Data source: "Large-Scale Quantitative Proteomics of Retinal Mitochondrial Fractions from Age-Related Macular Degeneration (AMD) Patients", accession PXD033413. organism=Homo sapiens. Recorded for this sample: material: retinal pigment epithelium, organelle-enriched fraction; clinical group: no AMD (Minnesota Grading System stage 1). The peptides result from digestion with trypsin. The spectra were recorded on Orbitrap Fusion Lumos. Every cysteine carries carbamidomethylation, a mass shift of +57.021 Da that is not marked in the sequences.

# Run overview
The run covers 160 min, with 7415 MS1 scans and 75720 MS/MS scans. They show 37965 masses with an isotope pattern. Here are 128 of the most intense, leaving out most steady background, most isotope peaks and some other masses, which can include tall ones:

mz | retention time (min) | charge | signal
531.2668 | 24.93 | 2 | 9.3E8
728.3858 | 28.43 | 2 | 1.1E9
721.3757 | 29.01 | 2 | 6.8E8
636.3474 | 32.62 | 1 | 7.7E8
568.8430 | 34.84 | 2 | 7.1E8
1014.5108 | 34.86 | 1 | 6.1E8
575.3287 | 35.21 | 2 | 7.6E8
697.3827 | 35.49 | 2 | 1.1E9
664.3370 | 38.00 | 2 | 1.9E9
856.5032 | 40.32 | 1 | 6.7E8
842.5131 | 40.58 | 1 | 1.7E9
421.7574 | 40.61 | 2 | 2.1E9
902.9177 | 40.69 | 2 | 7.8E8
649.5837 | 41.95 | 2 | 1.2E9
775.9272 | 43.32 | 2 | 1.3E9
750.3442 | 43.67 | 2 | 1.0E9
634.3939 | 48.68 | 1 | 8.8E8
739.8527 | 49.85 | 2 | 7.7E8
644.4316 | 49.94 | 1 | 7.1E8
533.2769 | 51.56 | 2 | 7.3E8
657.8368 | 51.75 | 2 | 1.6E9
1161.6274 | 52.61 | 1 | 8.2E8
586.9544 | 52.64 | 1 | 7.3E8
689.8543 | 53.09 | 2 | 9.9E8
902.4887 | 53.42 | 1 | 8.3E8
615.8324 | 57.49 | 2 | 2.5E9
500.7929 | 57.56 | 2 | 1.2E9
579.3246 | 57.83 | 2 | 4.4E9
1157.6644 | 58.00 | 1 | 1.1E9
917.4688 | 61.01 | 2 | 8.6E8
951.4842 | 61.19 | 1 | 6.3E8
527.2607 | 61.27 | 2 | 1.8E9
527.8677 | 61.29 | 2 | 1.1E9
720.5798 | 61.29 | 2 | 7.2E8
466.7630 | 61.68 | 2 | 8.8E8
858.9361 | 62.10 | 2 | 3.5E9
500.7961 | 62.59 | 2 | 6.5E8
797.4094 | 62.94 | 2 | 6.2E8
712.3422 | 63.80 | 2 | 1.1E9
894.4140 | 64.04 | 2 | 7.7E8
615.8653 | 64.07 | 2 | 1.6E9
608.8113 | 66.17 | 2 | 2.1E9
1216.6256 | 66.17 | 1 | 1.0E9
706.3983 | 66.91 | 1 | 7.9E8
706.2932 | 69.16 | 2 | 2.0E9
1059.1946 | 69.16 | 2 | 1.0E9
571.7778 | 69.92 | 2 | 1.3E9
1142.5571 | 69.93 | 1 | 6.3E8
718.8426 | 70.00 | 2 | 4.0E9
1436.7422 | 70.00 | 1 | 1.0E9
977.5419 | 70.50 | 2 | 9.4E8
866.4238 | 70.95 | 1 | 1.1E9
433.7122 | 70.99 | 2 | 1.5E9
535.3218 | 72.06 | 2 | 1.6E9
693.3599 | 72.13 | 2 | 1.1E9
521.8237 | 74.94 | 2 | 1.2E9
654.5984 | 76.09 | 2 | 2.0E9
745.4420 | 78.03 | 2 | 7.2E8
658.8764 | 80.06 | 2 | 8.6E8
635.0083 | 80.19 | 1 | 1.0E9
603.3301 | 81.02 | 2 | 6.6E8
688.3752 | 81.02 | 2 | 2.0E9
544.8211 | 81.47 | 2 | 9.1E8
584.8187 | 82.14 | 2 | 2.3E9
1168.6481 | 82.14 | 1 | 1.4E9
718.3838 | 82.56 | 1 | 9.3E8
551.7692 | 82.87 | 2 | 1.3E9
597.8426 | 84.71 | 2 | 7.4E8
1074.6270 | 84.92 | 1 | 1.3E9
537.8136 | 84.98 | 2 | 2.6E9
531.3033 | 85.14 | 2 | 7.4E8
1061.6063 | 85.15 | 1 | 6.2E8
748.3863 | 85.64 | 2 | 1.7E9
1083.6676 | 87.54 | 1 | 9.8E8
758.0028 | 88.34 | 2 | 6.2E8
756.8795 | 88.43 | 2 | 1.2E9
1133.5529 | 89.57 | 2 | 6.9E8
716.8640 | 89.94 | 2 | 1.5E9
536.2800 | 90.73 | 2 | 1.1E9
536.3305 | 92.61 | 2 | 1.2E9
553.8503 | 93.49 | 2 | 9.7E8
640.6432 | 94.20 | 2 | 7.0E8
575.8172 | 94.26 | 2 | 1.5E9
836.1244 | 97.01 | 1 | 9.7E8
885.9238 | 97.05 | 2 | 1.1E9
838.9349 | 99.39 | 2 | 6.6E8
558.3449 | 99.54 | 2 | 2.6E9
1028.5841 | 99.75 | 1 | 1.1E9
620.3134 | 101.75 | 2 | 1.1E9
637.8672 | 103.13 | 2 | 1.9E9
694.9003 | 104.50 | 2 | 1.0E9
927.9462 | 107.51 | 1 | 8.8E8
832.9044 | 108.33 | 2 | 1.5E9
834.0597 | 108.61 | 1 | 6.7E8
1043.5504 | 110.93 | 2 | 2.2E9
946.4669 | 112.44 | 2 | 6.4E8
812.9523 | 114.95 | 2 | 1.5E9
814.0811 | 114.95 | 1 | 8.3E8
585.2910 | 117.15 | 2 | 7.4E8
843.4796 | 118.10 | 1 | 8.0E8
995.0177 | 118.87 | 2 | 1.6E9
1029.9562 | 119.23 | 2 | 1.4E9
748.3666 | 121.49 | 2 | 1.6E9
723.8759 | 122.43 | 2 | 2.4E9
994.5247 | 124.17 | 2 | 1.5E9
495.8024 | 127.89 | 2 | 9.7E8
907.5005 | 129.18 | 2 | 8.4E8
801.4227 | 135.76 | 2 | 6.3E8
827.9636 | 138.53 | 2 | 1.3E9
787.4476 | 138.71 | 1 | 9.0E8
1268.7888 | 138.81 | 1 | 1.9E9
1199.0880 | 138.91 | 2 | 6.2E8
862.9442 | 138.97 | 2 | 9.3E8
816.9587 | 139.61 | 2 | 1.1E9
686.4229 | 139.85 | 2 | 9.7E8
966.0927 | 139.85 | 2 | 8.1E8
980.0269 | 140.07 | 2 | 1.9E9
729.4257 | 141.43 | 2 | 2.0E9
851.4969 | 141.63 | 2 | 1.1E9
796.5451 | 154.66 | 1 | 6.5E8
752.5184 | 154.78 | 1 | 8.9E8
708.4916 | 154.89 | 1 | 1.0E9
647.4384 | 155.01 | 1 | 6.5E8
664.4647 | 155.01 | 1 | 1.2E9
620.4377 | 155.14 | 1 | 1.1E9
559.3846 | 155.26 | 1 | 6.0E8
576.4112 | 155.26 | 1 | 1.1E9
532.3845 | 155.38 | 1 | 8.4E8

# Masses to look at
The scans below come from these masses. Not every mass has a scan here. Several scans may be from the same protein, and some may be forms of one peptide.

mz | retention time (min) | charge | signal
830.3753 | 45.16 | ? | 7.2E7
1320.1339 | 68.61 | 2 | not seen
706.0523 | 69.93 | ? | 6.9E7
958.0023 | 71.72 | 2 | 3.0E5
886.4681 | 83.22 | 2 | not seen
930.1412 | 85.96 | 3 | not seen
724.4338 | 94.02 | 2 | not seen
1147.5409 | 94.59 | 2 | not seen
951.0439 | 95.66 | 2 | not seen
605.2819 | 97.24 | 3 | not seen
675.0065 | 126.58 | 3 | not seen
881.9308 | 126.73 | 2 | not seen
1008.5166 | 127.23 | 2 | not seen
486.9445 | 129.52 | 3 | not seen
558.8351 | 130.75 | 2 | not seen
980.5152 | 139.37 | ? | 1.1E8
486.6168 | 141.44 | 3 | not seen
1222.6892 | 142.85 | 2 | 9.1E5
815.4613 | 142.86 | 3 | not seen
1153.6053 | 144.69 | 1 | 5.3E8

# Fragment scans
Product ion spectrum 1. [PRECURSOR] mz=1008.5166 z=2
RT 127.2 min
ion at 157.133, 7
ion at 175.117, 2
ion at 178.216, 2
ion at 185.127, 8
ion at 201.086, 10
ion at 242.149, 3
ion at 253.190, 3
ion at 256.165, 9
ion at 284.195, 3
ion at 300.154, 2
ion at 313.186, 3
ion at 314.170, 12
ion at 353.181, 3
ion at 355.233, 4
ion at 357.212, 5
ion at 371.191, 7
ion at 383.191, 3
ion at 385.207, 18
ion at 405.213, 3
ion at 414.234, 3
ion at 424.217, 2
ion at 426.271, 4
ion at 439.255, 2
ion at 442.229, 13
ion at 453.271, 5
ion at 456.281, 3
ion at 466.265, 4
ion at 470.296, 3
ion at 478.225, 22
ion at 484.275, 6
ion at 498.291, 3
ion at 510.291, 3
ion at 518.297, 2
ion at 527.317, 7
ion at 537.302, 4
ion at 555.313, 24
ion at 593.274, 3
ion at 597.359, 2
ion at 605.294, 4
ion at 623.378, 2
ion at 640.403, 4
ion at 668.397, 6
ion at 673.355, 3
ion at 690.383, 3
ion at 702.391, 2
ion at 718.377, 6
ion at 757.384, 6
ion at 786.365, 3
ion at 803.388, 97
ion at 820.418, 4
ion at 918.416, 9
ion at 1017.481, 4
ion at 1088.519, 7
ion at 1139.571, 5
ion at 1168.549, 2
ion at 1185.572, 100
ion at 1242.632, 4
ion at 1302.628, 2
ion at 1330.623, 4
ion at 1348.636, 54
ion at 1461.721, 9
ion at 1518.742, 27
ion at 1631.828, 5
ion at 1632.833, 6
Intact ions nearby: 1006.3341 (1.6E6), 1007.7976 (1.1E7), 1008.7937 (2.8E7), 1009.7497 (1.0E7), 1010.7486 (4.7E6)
Potential peptides:
#1 AIAELGIYPAVDPLDSTS[+27.9949]R [0.35]
#2 AIAELGIYPAVDPLDS[+27.9949]TSR [0.35]
#3 AIAELGIYPAVDPLDST[+27.9949]SR [0.15]
The doubt is over which residue is modified.
Identified fragments under the best match:
1185.572  y11
803.388  y7
1348.636  y12
1518.742  y14
555.313  b6
478.225  y4
385.207  b4
314.170  internal-IAE
201.086  internal-AE
918.416  y8
256.165  b3
1461.721  y13
185.127  b2
527.317  a6
1088.519  y10
371.191  internal-AELG
157.133  a2
1632.833  y15 isotope
668.397  b7
1631.828  y15
357.212  a4
537.302  b6-18
1017.481  y9
640.403  a7
1330.623  y12-18
470.296  a5
498.291  b5
786.365  y7-17
383.191  internal-PAVD
284.195  internal-LGI
1168.549  y11-17
175.117  y1
300.154  internal-ELG

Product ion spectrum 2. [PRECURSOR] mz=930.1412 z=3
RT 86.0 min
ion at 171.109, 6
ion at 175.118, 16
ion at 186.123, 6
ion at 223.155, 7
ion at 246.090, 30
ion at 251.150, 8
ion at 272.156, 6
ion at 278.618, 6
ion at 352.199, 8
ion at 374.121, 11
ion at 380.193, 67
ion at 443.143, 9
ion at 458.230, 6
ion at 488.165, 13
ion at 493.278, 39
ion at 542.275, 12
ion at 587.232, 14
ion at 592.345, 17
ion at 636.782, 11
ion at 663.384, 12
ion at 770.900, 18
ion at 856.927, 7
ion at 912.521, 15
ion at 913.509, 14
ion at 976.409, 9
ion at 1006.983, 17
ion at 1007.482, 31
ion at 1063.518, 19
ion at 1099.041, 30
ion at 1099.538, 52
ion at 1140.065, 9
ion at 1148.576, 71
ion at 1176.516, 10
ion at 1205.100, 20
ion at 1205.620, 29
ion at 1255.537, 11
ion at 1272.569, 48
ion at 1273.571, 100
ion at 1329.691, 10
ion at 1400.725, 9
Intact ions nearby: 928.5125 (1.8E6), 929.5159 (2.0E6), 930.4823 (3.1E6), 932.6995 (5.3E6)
Potential peptides:
#1 [+42.0106]-SIHIVALGNEGDTFHQDNRPSGLIR [0.90]
Identified fragments:
1148.576  y21^2
380.193  b3
1099.538  y20^2 isotope
493.278  b4
1007.482  y18^2 isotope
1099.041  y20^2
1205.100  y22^2
1063.518  y19^2
770.900  y13^2
1006.983  y18^2
592.345  b5
175.118  y1
663.384  b6
1140.065  y21-17^2
352.199  a3
251.150  internal-IH
223.155  internal-IH-28
856.927  y15^2

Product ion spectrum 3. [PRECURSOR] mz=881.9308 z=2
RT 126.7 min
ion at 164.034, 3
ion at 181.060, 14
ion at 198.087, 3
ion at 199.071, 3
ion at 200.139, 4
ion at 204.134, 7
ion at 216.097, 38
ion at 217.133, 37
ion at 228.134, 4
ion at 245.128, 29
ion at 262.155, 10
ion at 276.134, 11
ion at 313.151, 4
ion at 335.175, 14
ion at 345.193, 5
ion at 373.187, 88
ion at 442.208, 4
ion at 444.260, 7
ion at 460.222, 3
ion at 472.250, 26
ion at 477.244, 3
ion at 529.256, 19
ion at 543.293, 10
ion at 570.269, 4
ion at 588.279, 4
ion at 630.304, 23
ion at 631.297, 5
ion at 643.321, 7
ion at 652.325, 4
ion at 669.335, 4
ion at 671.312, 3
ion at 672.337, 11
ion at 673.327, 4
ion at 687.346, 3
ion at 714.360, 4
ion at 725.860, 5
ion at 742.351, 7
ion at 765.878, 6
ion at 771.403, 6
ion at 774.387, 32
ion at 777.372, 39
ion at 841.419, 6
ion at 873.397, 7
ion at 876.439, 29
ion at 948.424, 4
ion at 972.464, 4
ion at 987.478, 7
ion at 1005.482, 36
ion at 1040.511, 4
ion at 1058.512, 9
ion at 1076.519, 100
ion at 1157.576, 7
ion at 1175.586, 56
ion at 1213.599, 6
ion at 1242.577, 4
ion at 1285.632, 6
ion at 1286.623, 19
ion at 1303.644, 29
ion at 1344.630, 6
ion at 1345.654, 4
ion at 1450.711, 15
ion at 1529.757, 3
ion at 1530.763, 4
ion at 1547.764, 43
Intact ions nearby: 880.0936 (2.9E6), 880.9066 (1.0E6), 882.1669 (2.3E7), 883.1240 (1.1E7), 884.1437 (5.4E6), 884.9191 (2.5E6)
Potential peptides:
#1 SQPFQVAEVFTGHMGK [0.99]
Identified fragments:
1076.519  y10
373.187  internal-QPF
1175.586  y11
1547.764  y14
777.372  y7
216.097  b2
217.133  internal-PF-28
1005.482  y9
774.387  y14^2
245.128  internal-PF
876.439  y8
1303.644  y12
630.304  y6
529.256  y5
1286.623  y12-17
1450.711  y13
335.175  y3
276.134  internal-FQ
672.337  internal-PFQVAE
543.293  internal-PFQVA
1058.512  y10-18
643.321  y12-18^2
204.134  y2
1157.576  y11-18
987.478  y9-18
765.878  y14-17^2
1285.632  y12-18
725.860  y13^2
200.139  internal-QV-28
588.279  b5
652.325  y12^2
570.269  b5-18
313.151  b3
1530.763  y14-18 isotope
442.208  b4-18
228.134  internal-QV
669.335  b6-18
460.222  b4
198.087  b2-18
687.346  b6
1529.757  y14-18
199.071  b2-17

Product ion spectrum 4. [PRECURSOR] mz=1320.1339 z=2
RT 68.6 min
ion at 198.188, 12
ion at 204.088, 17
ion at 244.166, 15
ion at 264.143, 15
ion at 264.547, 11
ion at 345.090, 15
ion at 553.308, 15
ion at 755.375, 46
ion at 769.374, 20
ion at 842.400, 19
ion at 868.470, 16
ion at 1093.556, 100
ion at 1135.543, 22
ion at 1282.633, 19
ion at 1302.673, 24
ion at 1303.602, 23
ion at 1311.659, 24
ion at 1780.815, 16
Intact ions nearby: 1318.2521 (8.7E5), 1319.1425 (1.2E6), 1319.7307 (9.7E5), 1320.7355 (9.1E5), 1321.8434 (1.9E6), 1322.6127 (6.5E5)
Potential peptides:
#1 IYYLAMSGEN[+0.9840]RENTLFYSEIPK [0.35]
#2 IYYLAMSGENREN[+0.9840]TLFYSEIPK [0.25]
Identified fragments under the best match:
755.375  b6
842.400  b7
1780.815  y15-17
244.166  y2
553.308  b4

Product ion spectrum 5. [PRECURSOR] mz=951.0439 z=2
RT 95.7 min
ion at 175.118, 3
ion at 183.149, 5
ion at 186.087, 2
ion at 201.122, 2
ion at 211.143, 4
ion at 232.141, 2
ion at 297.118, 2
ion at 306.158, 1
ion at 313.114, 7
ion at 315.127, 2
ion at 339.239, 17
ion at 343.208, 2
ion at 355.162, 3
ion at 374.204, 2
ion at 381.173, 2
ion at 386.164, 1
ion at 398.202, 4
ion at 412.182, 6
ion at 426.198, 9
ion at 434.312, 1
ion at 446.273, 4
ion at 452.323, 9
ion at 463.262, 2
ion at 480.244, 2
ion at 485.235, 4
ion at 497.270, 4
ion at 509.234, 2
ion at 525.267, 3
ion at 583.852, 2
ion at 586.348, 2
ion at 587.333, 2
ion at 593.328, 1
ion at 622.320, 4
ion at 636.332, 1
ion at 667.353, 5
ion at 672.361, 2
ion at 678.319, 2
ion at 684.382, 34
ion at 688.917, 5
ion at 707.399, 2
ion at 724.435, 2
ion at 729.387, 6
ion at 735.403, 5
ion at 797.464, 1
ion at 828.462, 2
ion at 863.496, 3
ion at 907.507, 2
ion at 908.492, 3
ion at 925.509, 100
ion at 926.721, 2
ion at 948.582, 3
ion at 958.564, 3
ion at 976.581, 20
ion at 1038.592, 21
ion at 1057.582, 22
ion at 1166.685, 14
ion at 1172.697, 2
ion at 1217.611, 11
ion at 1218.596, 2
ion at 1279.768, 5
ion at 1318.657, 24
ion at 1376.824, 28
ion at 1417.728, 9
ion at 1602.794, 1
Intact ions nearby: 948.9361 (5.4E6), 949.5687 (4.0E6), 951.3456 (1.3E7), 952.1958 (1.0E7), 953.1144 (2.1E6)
Potential peptides:
#1 VLD[-18.0106]SGAPIKIPVGPETLGR [0.65]
#2 VLDS[-18.0106]GAPIKIPVGPETLGR [0.20]
The doubt is over which residue is modified.
Identified fragments under the best match:
925.509  y9
1376.824  y13
1038.592  y10
976.581  b10
339.239  internal-PIK
1166.685  y11
452.323  internal-PIKI
313.114  internal-D[-18.0106]SGA
729.387  y7
183.149  internal-PI-28
735.403  b8
1279.768  y12
688.917  y13^2
622.320  b7
211.143  internal-PI
446.273  y4
497.270  a6
175.118  y1
355.162  internal-LD[-18.0106]SG
863.496  b9
525.267  b6
908.492  y9-17
958.564  b10-18
948.582  a10
480.244  internal-PVGPE
672.361  y6
1172.697  b12
583.852  y11^2
463.262  y9^2
828.462  y8
907.507  y9-18
724.435  y14^2
232.141  y2

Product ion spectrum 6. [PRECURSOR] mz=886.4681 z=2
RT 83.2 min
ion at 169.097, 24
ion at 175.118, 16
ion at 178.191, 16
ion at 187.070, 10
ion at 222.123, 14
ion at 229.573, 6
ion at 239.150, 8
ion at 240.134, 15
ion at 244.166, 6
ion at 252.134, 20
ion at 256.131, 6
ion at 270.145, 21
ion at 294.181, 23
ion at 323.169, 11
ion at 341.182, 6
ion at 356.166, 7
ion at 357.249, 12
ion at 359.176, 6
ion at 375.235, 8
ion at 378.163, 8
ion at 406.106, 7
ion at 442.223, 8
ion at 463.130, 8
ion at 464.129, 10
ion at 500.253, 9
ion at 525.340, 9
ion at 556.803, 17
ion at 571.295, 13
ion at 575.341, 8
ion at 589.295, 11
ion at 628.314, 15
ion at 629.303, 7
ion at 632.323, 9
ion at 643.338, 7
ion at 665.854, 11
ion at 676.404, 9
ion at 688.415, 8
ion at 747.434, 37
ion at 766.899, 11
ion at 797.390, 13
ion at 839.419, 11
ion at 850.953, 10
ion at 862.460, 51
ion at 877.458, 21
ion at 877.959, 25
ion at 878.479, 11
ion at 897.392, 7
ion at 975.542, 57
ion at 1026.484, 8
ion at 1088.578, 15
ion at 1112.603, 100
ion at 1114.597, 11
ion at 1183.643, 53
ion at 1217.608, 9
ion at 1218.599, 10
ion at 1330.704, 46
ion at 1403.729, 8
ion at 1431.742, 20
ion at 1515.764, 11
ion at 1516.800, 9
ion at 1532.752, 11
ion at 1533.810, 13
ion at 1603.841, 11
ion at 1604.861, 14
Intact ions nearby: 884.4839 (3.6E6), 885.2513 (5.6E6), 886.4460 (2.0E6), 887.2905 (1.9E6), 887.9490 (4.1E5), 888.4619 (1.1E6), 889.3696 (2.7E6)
Potential peptides:
#1 APATTFAHLDATTVLSR [0.99]
Identified fragments:
1112.603  y10
975.542  y9
1183.643  y11
862.460  y8
1330.704  y12
747.434  y7
877.959  p-17^2
169.097  b2
877.458  p-18^2
270.145  internal-PAT
252.134  internal-PAT-18
1431.742  y13
556.803  y10^2
175.118  y1
240.134  b3
222.123  b3-18
797.390  b8
571.295  b6-18
589.295  b6
323.169  b4-18
1603.841  y15
1515.764  y14-17
665.854  y12^2
766.899  y14^2
850.953  y16^2
187.070  internal-DA
676.404  y6
575.341  y5
375.235  y3
442.223  b5
341.182  b4

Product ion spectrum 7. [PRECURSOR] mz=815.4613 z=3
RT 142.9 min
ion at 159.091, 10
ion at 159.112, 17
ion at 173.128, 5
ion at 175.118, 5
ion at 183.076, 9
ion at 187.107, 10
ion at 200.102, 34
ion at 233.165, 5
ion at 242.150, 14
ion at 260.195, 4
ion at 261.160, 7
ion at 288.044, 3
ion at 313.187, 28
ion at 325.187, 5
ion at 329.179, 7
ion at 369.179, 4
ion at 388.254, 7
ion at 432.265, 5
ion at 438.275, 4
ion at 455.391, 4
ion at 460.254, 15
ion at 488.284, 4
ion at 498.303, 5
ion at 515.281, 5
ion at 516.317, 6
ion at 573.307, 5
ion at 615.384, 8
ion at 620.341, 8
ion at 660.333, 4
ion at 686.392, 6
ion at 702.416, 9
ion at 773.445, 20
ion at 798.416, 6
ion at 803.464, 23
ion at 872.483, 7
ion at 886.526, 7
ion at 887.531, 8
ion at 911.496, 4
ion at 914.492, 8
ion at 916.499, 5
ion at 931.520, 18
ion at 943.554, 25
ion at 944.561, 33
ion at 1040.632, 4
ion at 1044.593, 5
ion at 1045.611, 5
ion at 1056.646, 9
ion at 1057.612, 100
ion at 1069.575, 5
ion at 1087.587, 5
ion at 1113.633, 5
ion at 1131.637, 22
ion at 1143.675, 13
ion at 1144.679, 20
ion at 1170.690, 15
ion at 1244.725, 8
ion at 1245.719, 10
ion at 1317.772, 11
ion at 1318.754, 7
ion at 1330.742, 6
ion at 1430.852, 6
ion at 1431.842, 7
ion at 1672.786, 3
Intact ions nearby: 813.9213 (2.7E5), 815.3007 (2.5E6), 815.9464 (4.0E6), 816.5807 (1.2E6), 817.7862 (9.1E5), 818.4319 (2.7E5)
Potential peptides:
#1 SVLQSPLFSQILSLQTSVQQLK [0.99]
Identified fragments:
803.464  y7
1131.637  y10
931.520  y8
159.112  a2
1245.719  y11 isotope
187.107  b2
702.416  y6
1244.725  y11
914.492  y8-17
615.384  y5
388.254  y3
329.179  internal-LQS
872.483  b8
686.392  internal-PLFSQI
516.317  y4
515.281  b5
573.307  internal-PLFSQ
498.303  y4-18
1113.633  y10-18
1087.587  b10
1044.593  y9
1069.575  b10-18
260.195  y2

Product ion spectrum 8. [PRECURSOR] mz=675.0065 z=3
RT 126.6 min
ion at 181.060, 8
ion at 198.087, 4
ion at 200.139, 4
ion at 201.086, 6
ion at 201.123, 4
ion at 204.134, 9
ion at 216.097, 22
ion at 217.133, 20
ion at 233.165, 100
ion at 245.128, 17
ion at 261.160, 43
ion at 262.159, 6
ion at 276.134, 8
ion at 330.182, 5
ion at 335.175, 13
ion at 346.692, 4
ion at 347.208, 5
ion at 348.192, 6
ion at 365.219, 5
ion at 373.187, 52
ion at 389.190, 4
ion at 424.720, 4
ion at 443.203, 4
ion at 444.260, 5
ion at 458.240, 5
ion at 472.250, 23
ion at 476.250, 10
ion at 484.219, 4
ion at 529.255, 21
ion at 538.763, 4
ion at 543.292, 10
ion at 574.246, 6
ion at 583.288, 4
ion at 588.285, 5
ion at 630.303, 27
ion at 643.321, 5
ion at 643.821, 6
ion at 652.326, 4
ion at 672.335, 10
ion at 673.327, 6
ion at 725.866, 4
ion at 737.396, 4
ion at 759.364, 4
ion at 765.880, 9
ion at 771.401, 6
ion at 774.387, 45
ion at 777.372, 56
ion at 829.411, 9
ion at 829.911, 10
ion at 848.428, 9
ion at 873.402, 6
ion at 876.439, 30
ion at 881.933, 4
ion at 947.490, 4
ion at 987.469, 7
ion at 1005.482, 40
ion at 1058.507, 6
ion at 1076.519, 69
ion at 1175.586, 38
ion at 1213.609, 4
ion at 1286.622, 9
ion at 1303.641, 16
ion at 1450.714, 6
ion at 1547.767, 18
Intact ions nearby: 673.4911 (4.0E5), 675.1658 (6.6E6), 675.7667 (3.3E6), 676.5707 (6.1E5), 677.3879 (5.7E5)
Relative to scan 3, the neutral mass is about 260.15 Da heavier. Recurring here: scan 3's y10, y11, y12, y12^2, y13, y13^2, y14 and y14^2. Shifted by that mass: that scan's b2 to 476.250 (b4 here), b5 to 848.428 (b7 here), b6 to 947.490 (b8 here).
Potential peptides:
#1 FLSQPFQVAEVFTGHMGK [0.99]
Identified fragments:
233.165  a2
1076.519  y10
777.372  y7
373.187  internal-QPF
774.387  y14^2
261.160  b2
1005.482  y9
1175.586  y11
876.439  y8
630.303  y6
216.097  internal-SQ
529.255  y5
217.133  internal-PF-28
1547.767  y14
245.128  internal-PF
1303.641  y12
335.175  y3
672.335  internal-PFQVAE
829.911  y15-17^2
476.250  b4
543.292  internal-PFQVA
204.134  y2
1286.622  y12-17
765.880  y14-17^2
848.428  b7
829.411  y15-18^2
276.134  internal-FQ
987.469  y9-18
348.192  b3
643.821  y12-18^2 isotope
1450.714  y13
201.086  internal-AE
1058.507  y10-18
330.182  b3-18
458.240  b4-18
643.321  y12-18^2
759.364  y7-18
538.763  y10^2
725.866  y13^2
947.490  b8
201.123  internal-LS
443.203  internal-FTGH
881.933  y16^2
652.326  y12^2
389.190  y7^2
198.087  internal-SQ-18

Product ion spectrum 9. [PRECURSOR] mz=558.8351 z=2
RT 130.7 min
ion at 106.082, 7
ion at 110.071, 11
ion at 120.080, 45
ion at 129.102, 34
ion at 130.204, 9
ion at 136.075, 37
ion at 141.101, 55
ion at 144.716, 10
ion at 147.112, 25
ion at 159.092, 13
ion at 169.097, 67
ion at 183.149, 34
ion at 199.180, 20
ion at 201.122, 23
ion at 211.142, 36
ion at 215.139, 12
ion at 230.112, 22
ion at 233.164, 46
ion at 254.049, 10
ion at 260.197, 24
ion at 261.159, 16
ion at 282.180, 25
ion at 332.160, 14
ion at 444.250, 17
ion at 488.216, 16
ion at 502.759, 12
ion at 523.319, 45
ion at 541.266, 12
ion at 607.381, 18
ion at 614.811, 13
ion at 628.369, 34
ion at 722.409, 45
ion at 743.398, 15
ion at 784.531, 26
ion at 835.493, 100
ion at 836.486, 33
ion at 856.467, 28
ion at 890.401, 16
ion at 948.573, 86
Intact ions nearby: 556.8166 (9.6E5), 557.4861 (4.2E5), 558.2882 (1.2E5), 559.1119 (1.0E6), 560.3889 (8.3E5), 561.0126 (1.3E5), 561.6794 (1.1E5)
Potential peptides:
#1 APLLDFSILK [0.99]
Identified fragments:
835.493  y7
948.573  y8
169.097  b2
141.101  a2
120.080  imm F
523.319  y9^2
722.409  y6
211.142  internal-PL
183.149  internal-PL-28
129.102  y1-18
147.112  y1
282.180  b3
260.197  y2
201.122  internal-SI
607.381  y5

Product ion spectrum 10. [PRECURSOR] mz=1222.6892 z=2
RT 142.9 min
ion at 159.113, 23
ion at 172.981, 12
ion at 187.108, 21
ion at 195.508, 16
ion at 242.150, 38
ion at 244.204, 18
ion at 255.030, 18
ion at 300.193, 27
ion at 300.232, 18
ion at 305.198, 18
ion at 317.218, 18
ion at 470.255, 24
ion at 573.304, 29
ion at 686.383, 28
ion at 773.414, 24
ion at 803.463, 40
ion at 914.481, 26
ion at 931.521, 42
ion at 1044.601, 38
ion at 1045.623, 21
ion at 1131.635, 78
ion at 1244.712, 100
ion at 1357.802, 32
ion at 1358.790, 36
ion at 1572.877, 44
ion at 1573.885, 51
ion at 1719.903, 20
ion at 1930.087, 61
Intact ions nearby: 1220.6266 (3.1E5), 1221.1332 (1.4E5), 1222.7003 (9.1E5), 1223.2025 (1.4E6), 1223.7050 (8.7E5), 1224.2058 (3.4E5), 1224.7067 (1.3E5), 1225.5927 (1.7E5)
The same neutral mass as scan 7, in a different charge state and at about the same time. Recurring here: that scan's b2, y7, y8, y9, y10 and y11.
Potential peptides:
#1 SVLQSPLFSQILSLQTSVQQLK [0.90]
Identified fragments:
1244.712  y11
1131.635  y10
1930.087  y17
1573.885  y14 isotope
1572.877  y14
931.521  y8
803.463  y7
242.150  internal-LQ
1044.601  y9
1357.802  y12
573.304  internal-PLFSQ
686.383  internal-PLFSQI
300.193  b3
914.481  y8-17
159.113  a2
187.108  b2

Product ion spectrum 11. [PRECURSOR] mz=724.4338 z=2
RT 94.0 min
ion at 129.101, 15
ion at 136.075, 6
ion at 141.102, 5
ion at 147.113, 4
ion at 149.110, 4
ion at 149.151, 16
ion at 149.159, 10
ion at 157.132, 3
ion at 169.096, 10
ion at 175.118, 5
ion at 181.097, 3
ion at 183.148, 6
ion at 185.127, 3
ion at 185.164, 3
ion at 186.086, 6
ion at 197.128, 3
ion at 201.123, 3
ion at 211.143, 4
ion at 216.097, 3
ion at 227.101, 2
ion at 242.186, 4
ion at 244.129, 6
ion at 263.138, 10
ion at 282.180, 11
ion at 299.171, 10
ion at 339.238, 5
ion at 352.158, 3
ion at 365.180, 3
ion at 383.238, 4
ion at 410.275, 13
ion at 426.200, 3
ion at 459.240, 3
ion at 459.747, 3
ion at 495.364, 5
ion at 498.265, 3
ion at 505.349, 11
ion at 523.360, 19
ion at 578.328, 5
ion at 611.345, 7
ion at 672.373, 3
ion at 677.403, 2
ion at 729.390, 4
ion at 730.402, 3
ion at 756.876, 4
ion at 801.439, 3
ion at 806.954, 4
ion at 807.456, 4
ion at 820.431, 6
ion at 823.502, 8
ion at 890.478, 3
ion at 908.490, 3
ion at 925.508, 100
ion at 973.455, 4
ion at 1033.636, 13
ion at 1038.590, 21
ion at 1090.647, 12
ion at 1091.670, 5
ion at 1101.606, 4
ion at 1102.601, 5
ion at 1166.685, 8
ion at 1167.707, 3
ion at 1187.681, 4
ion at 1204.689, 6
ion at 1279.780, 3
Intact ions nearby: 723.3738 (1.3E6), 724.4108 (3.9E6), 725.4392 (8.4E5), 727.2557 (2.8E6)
Potential peptides:
#1 APIKIPVGPETLGR [0.99]
Identified fragments:
925.508  y9
1038.590  y10
523.360  b5
410.275  b4
282.180  b3
505.349  b5-18
169.096  b2
1166.685  y11
183.148  internal-PI-28
175.118  y1
339.238  internal-PIK
141.102  a2
495.364  a5
242.186  internal-IK
211.143  internal-PI
729.390  y7
1279.780  y12
908.490  y9-17
197.128  internal-PV
672.373  y6
227.101  internal-PE

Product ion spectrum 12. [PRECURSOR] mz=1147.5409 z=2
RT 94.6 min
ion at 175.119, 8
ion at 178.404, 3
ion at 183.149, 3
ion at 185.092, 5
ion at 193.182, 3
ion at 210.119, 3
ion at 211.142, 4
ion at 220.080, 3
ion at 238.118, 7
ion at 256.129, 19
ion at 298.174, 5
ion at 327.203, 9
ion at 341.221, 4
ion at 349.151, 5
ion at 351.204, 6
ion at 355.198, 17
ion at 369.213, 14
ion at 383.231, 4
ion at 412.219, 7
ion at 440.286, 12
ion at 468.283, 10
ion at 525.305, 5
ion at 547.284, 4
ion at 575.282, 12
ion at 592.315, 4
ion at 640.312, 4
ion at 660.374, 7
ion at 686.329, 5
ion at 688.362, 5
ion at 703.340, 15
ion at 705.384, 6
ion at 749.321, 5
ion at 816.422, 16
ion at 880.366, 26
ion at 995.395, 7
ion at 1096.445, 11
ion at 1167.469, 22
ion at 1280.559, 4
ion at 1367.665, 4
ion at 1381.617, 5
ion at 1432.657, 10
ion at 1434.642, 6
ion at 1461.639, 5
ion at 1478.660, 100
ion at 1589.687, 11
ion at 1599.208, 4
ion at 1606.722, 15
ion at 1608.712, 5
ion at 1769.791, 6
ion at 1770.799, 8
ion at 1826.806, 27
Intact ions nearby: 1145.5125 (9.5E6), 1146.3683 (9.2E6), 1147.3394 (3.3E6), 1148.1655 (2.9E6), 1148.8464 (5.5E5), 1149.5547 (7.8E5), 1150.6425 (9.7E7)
Potential peptides:
#1 IPSAVGYQPTLATDMGT[+27.9949]MQER [0.80]
Identified fragments:
1478.660  y13
1826.806  y16
880.366  y7
1167.469  y10
256.129  internal-PSA
355.198  internal-PSAV
816.422  b8
1606.722  y14
369.213  b4
440.286  a5
575.282  internal-PSAVGY
1589.687  y14-17
1096.445  y9
468.283  b5
1770.799  y15 isotope
175.119  y1
660.374  a7
995.395  y8
412.219  internal-PSAVG
238.118  internal-PSA-18
351.204  b4-18
1769.791  y15
349.151  internal-GYQ
1461.639  y13-17
1381.617  y12
185.092  internal-PS
525.305  b6
688.362  b7
298.174  b3
749.321  y6
341.221  a4
1280.559  y11
383.231  internal-PTLA
211.142  b2
183.149  a2

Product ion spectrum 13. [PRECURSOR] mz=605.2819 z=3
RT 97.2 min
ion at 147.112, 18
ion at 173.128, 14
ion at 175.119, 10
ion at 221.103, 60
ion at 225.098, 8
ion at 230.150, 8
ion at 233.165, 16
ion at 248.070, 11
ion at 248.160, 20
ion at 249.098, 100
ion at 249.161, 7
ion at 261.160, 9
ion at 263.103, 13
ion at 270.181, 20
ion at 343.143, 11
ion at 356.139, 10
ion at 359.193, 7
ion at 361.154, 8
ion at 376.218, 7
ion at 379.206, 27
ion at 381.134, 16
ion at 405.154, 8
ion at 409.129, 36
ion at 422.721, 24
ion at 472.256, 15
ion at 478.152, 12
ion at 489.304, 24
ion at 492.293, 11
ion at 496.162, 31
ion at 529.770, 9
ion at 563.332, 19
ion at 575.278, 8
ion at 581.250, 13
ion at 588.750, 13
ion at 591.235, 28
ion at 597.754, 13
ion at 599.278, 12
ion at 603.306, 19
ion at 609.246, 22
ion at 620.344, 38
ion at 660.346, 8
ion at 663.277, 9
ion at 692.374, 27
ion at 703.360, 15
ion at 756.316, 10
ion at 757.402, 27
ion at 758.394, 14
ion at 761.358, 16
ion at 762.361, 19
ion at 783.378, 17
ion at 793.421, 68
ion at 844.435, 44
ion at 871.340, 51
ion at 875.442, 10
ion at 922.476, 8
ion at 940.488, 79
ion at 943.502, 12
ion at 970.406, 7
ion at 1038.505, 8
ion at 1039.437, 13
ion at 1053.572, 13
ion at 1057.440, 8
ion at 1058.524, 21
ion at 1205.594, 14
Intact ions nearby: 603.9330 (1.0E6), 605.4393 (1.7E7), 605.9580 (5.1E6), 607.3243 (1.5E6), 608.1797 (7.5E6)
Potential peptides:
#1 [-17.0265]-QHCSLFDVSHMLQTK [0.99]
Identified fragments:
249.098  b2
221.103  a2
871.340  b7
844.435  y7
620.344  y5
409.129  b3
496.162  b4
591.235  b5-18
379.206  y6^2
757.402  y6
422.721  y7^2
489.304  y4
609.246  b5
1058.524  y9
248.160  y2
603.306  y10^2
147.112  y1
783.378  y13^2
381.134  a3
233.165  internal-LF-28
703.360  y12^2
472.256  y8^2
1205.594  y10
597.754  b10^2
1039.437  b9-18
581.250  a5
263.103  internal-FD
588.750  b10-18^2
943.502  y8
599.278  p-18^3
478.152  b4-18
248.070  internal-CS
343.143  internal-CSL-18
356.139  internal-SHM
756.316  b6
663.277  b11^2
529.770  y9^2
261.160  internal-LF
361.154  internal-CSL
230.150  y2-18
1057.440  b9
225.098  internal-SH
376.218  y3
359.193  y3-17
970.406  b8
Further peaks fit a co-eluting peptide: GVIFTEAFVAR/2 at m/z 605.33, with y1 175.119, b3 270.181, y4 492.293, y5 563.332, y6 692.374, y7 793.421, y8 940.488, y9 1053.572

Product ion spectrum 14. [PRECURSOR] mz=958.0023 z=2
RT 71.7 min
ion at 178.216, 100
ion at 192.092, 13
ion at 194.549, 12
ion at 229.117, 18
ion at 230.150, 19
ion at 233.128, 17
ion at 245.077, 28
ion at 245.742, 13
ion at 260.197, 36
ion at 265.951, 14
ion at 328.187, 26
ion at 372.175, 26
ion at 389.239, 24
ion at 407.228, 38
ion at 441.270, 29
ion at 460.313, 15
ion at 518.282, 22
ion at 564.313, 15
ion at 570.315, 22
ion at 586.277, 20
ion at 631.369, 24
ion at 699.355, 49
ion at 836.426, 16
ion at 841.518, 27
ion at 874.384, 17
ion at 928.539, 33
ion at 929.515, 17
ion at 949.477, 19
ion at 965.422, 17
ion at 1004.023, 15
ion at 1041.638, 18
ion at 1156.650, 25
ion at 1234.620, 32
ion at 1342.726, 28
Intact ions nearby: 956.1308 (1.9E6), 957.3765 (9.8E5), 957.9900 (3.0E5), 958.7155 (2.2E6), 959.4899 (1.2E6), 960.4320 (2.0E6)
Potential peptides:
#1 EDVTKDADLSPVNASIIK [0.99]
Identified fragments:
260.197  y2
928.539  y9
1342.726  y13
245.077  b2
841.518  y8
1156.650  y11
570.315  y11-17^2
586.277  b11^2
949.477  p-17^2
1041.638  y10
874.384  b8
460.313  y4

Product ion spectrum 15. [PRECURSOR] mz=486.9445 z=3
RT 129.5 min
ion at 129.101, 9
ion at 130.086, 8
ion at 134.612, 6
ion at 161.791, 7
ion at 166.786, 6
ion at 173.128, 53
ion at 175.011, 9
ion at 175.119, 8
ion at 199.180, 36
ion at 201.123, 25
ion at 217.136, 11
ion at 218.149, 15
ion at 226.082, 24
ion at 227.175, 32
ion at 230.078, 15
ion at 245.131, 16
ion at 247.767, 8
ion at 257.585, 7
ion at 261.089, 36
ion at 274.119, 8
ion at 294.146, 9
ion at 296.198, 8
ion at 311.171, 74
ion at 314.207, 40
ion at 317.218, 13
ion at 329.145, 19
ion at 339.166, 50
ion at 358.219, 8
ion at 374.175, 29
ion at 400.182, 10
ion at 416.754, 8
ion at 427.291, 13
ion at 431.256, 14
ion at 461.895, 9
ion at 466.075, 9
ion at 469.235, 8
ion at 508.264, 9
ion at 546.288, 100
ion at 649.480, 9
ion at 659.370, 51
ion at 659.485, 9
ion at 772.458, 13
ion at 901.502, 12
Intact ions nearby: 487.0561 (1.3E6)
Potential peptides:
#1 TVLIMELIN[+0.9840]NVAK [0.90]
#2 TVLIMELINN[+0.9840]VAK [0.10]
The doubt is over which residue is modified.
Identified fragments under the best match:
546.288  y5
173.128  a2
659.370  y6
314.207  b3
199.180  internal-LI-28
261.089  internal-ME
227.175  internal-LI
374.175  internal-IME
201.123  b2
329.145  internal-N[+0.9840]NV
245.131  internal-IM
230.078  internal-N[+0.9840]N
218.149  y2
431.256  y4
427.291  b4
772.458  y7
317.218  y3
901.502  y8
217.136  internal-IM-28
400.182  internal-N[+0.9840]NVA
129.101  y1-18
508.264  y9-17^2
296.198  b3-18
130.086  y1-17

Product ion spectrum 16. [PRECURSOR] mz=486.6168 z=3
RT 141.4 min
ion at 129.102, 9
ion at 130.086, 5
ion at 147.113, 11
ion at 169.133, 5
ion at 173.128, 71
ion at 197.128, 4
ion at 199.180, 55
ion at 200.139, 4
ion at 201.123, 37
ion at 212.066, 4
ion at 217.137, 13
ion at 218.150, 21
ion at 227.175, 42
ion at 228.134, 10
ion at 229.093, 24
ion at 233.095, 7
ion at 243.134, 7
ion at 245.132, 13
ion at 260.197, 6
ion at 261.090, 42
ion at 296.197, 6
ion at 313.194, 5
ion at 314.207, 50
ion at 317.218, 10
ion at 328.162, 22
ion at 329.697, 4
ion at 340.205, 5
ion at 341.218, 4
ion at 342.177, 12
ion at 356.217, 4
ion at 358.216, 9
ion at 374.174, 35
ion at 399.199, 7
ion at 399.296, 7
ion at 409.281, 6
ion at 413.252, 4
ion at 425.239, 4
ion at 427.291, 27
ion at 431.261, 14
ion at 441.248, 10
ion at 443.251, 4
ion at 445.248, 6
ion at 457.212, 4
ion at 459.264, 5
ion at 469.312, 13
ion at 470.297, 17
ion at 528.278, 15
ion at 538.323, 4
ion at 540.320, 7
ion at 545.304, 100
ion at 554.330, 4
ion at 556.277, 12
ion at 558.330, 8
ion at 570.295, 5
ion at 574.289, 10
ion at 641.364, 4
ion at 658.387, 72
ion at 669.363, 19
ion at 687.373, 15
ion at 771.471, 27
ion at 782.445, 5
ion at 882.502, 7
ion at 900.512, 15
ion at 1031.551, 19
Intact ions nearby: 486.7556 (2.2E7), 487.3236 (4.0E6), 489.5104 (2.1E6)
Against scan 15, this peptide measures about 0.98 Da lighter. Shared peaks include scan 15's b2, b3, b4, y2, y3 and y4. Moved by the same mass: that scan's y5 to 545.304, y6 to 658.387, y7 to 771.471, y8 to 900.512.
Potential peptides:
#1 TVLIMELINNVAK [0.99]
Identified fragments:
545.304  y5
658.387  y6
173.128  a2
199.180  internal-LI-28
314.207  b3
261.090  internal-ME
227.175  internal-LI
201.123  b2
374.174  internal-IME
771.471  y7
427.291  b4
229.093  internal-NN
328.162  internal-NNV
218.150  y2
669.363  b6-18
1031.551  y9
900.512  y8
687.373  b6
528.278  y5-17
431.261  y4
217.137  internal-IM-28
245.132  internal-IM
342.177  internal-INN
147.113  y1
317.218  y3
228.134  internal-IN
441.248  internal-INNV
129.102  y1-18
358.216  internal-LIM
558.330  b5
233.095  internal-ME-28
540.320  b5-18
399.199  internal-NNVA
243.134  internal-EL
882.502  y8-18
399.296  a4
296.197  b3-18
409.281  b4-18
782.445  b7-18
130.086  y1-17
413.252  y4-18
641.364  y6-17
329.697  y6^2
200.139  y2-18
341.218  internal-LIN
356.217  internal-ELI

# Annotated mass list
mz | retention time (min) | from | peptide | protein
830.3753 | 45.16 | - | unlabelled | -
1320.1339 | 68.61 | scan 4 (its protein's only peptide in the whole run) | IYYLAMSGEN[+0.9840]RENTLFYSEIPK (only a guess) | DPP8, if the peptide is right (rests on one peptide)
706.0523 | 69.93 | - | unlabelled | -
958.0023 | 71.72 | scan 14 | EDVTKDADLSPVNASIIK | MPDZ
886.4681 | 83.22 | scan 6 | APATTFAHLDATTVLSR | ATP5F1B
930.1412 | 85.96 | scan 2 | [+42.0106]-SIHIVALGNEGDTFHQDNRPSGLIR | RHOBTB3
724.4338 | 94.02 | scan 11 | APIKIPVGPETLGR | ATP5F1B
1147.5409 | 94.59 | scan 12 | IPSAVGYQPTLATDMGT[+27.9949]MQER (uncertain) | ATP5F1B, if the peptide is right
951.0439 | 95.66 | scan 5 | VLD[-18.0106]SGAPIKIPVGPETLGR (site uncertain) | ATP5F1B
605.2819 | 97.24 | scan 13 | [-17.0265]-QHCSLFDVSHMLQTK | AMT
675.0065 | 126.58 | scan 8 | FLSQPFQVAEVFTGHMGK | ATP5F1B
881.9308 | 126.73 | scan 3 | SQPFQVAEVFTGHMGK | ATP5F1B
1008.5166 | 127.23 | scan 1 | AIAELGIYPAVDPLDSTS[+27.9949]R (site uncertain) | ATP5F1B
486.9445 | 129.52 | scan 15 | TVLIMELIN[+0.9840]NVAK (site uncertain) | ATP5F1B
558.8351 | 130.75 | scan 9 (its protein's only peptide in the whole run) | APLLDFSILK | SLC16A6 (rests on one peptide)
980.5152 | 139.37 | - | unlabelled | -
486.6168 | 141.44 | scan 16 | TVLIMELINNVAK | ATP5F1B
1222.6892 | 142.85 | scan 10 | SVLQSPLFSQILSLQTSVQQLK | MPDZ
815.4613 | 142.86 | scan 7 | SVLQSPLFSQILSLQTSVQQLK | MPDZ
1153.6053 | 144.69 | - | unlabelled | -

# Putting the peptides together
- Scans 1, 3, 5, 6, 8, 11, 15 and 16: 7 peptides of ATP synthase F(1) complex subunit beta, mitochondrial (ATP5F1B, P06576). These scans cover residues 125-143, 213-225, 371-406 and 463-480 of its 529 residues. Scan 12 may belong here too.
- Scans 7, 10 and 14: 2 peptides of Multiple PDZ domain protein (MPDZ, O75970). These scans cover residues 38-59 and 474-491 of its 2070 residues.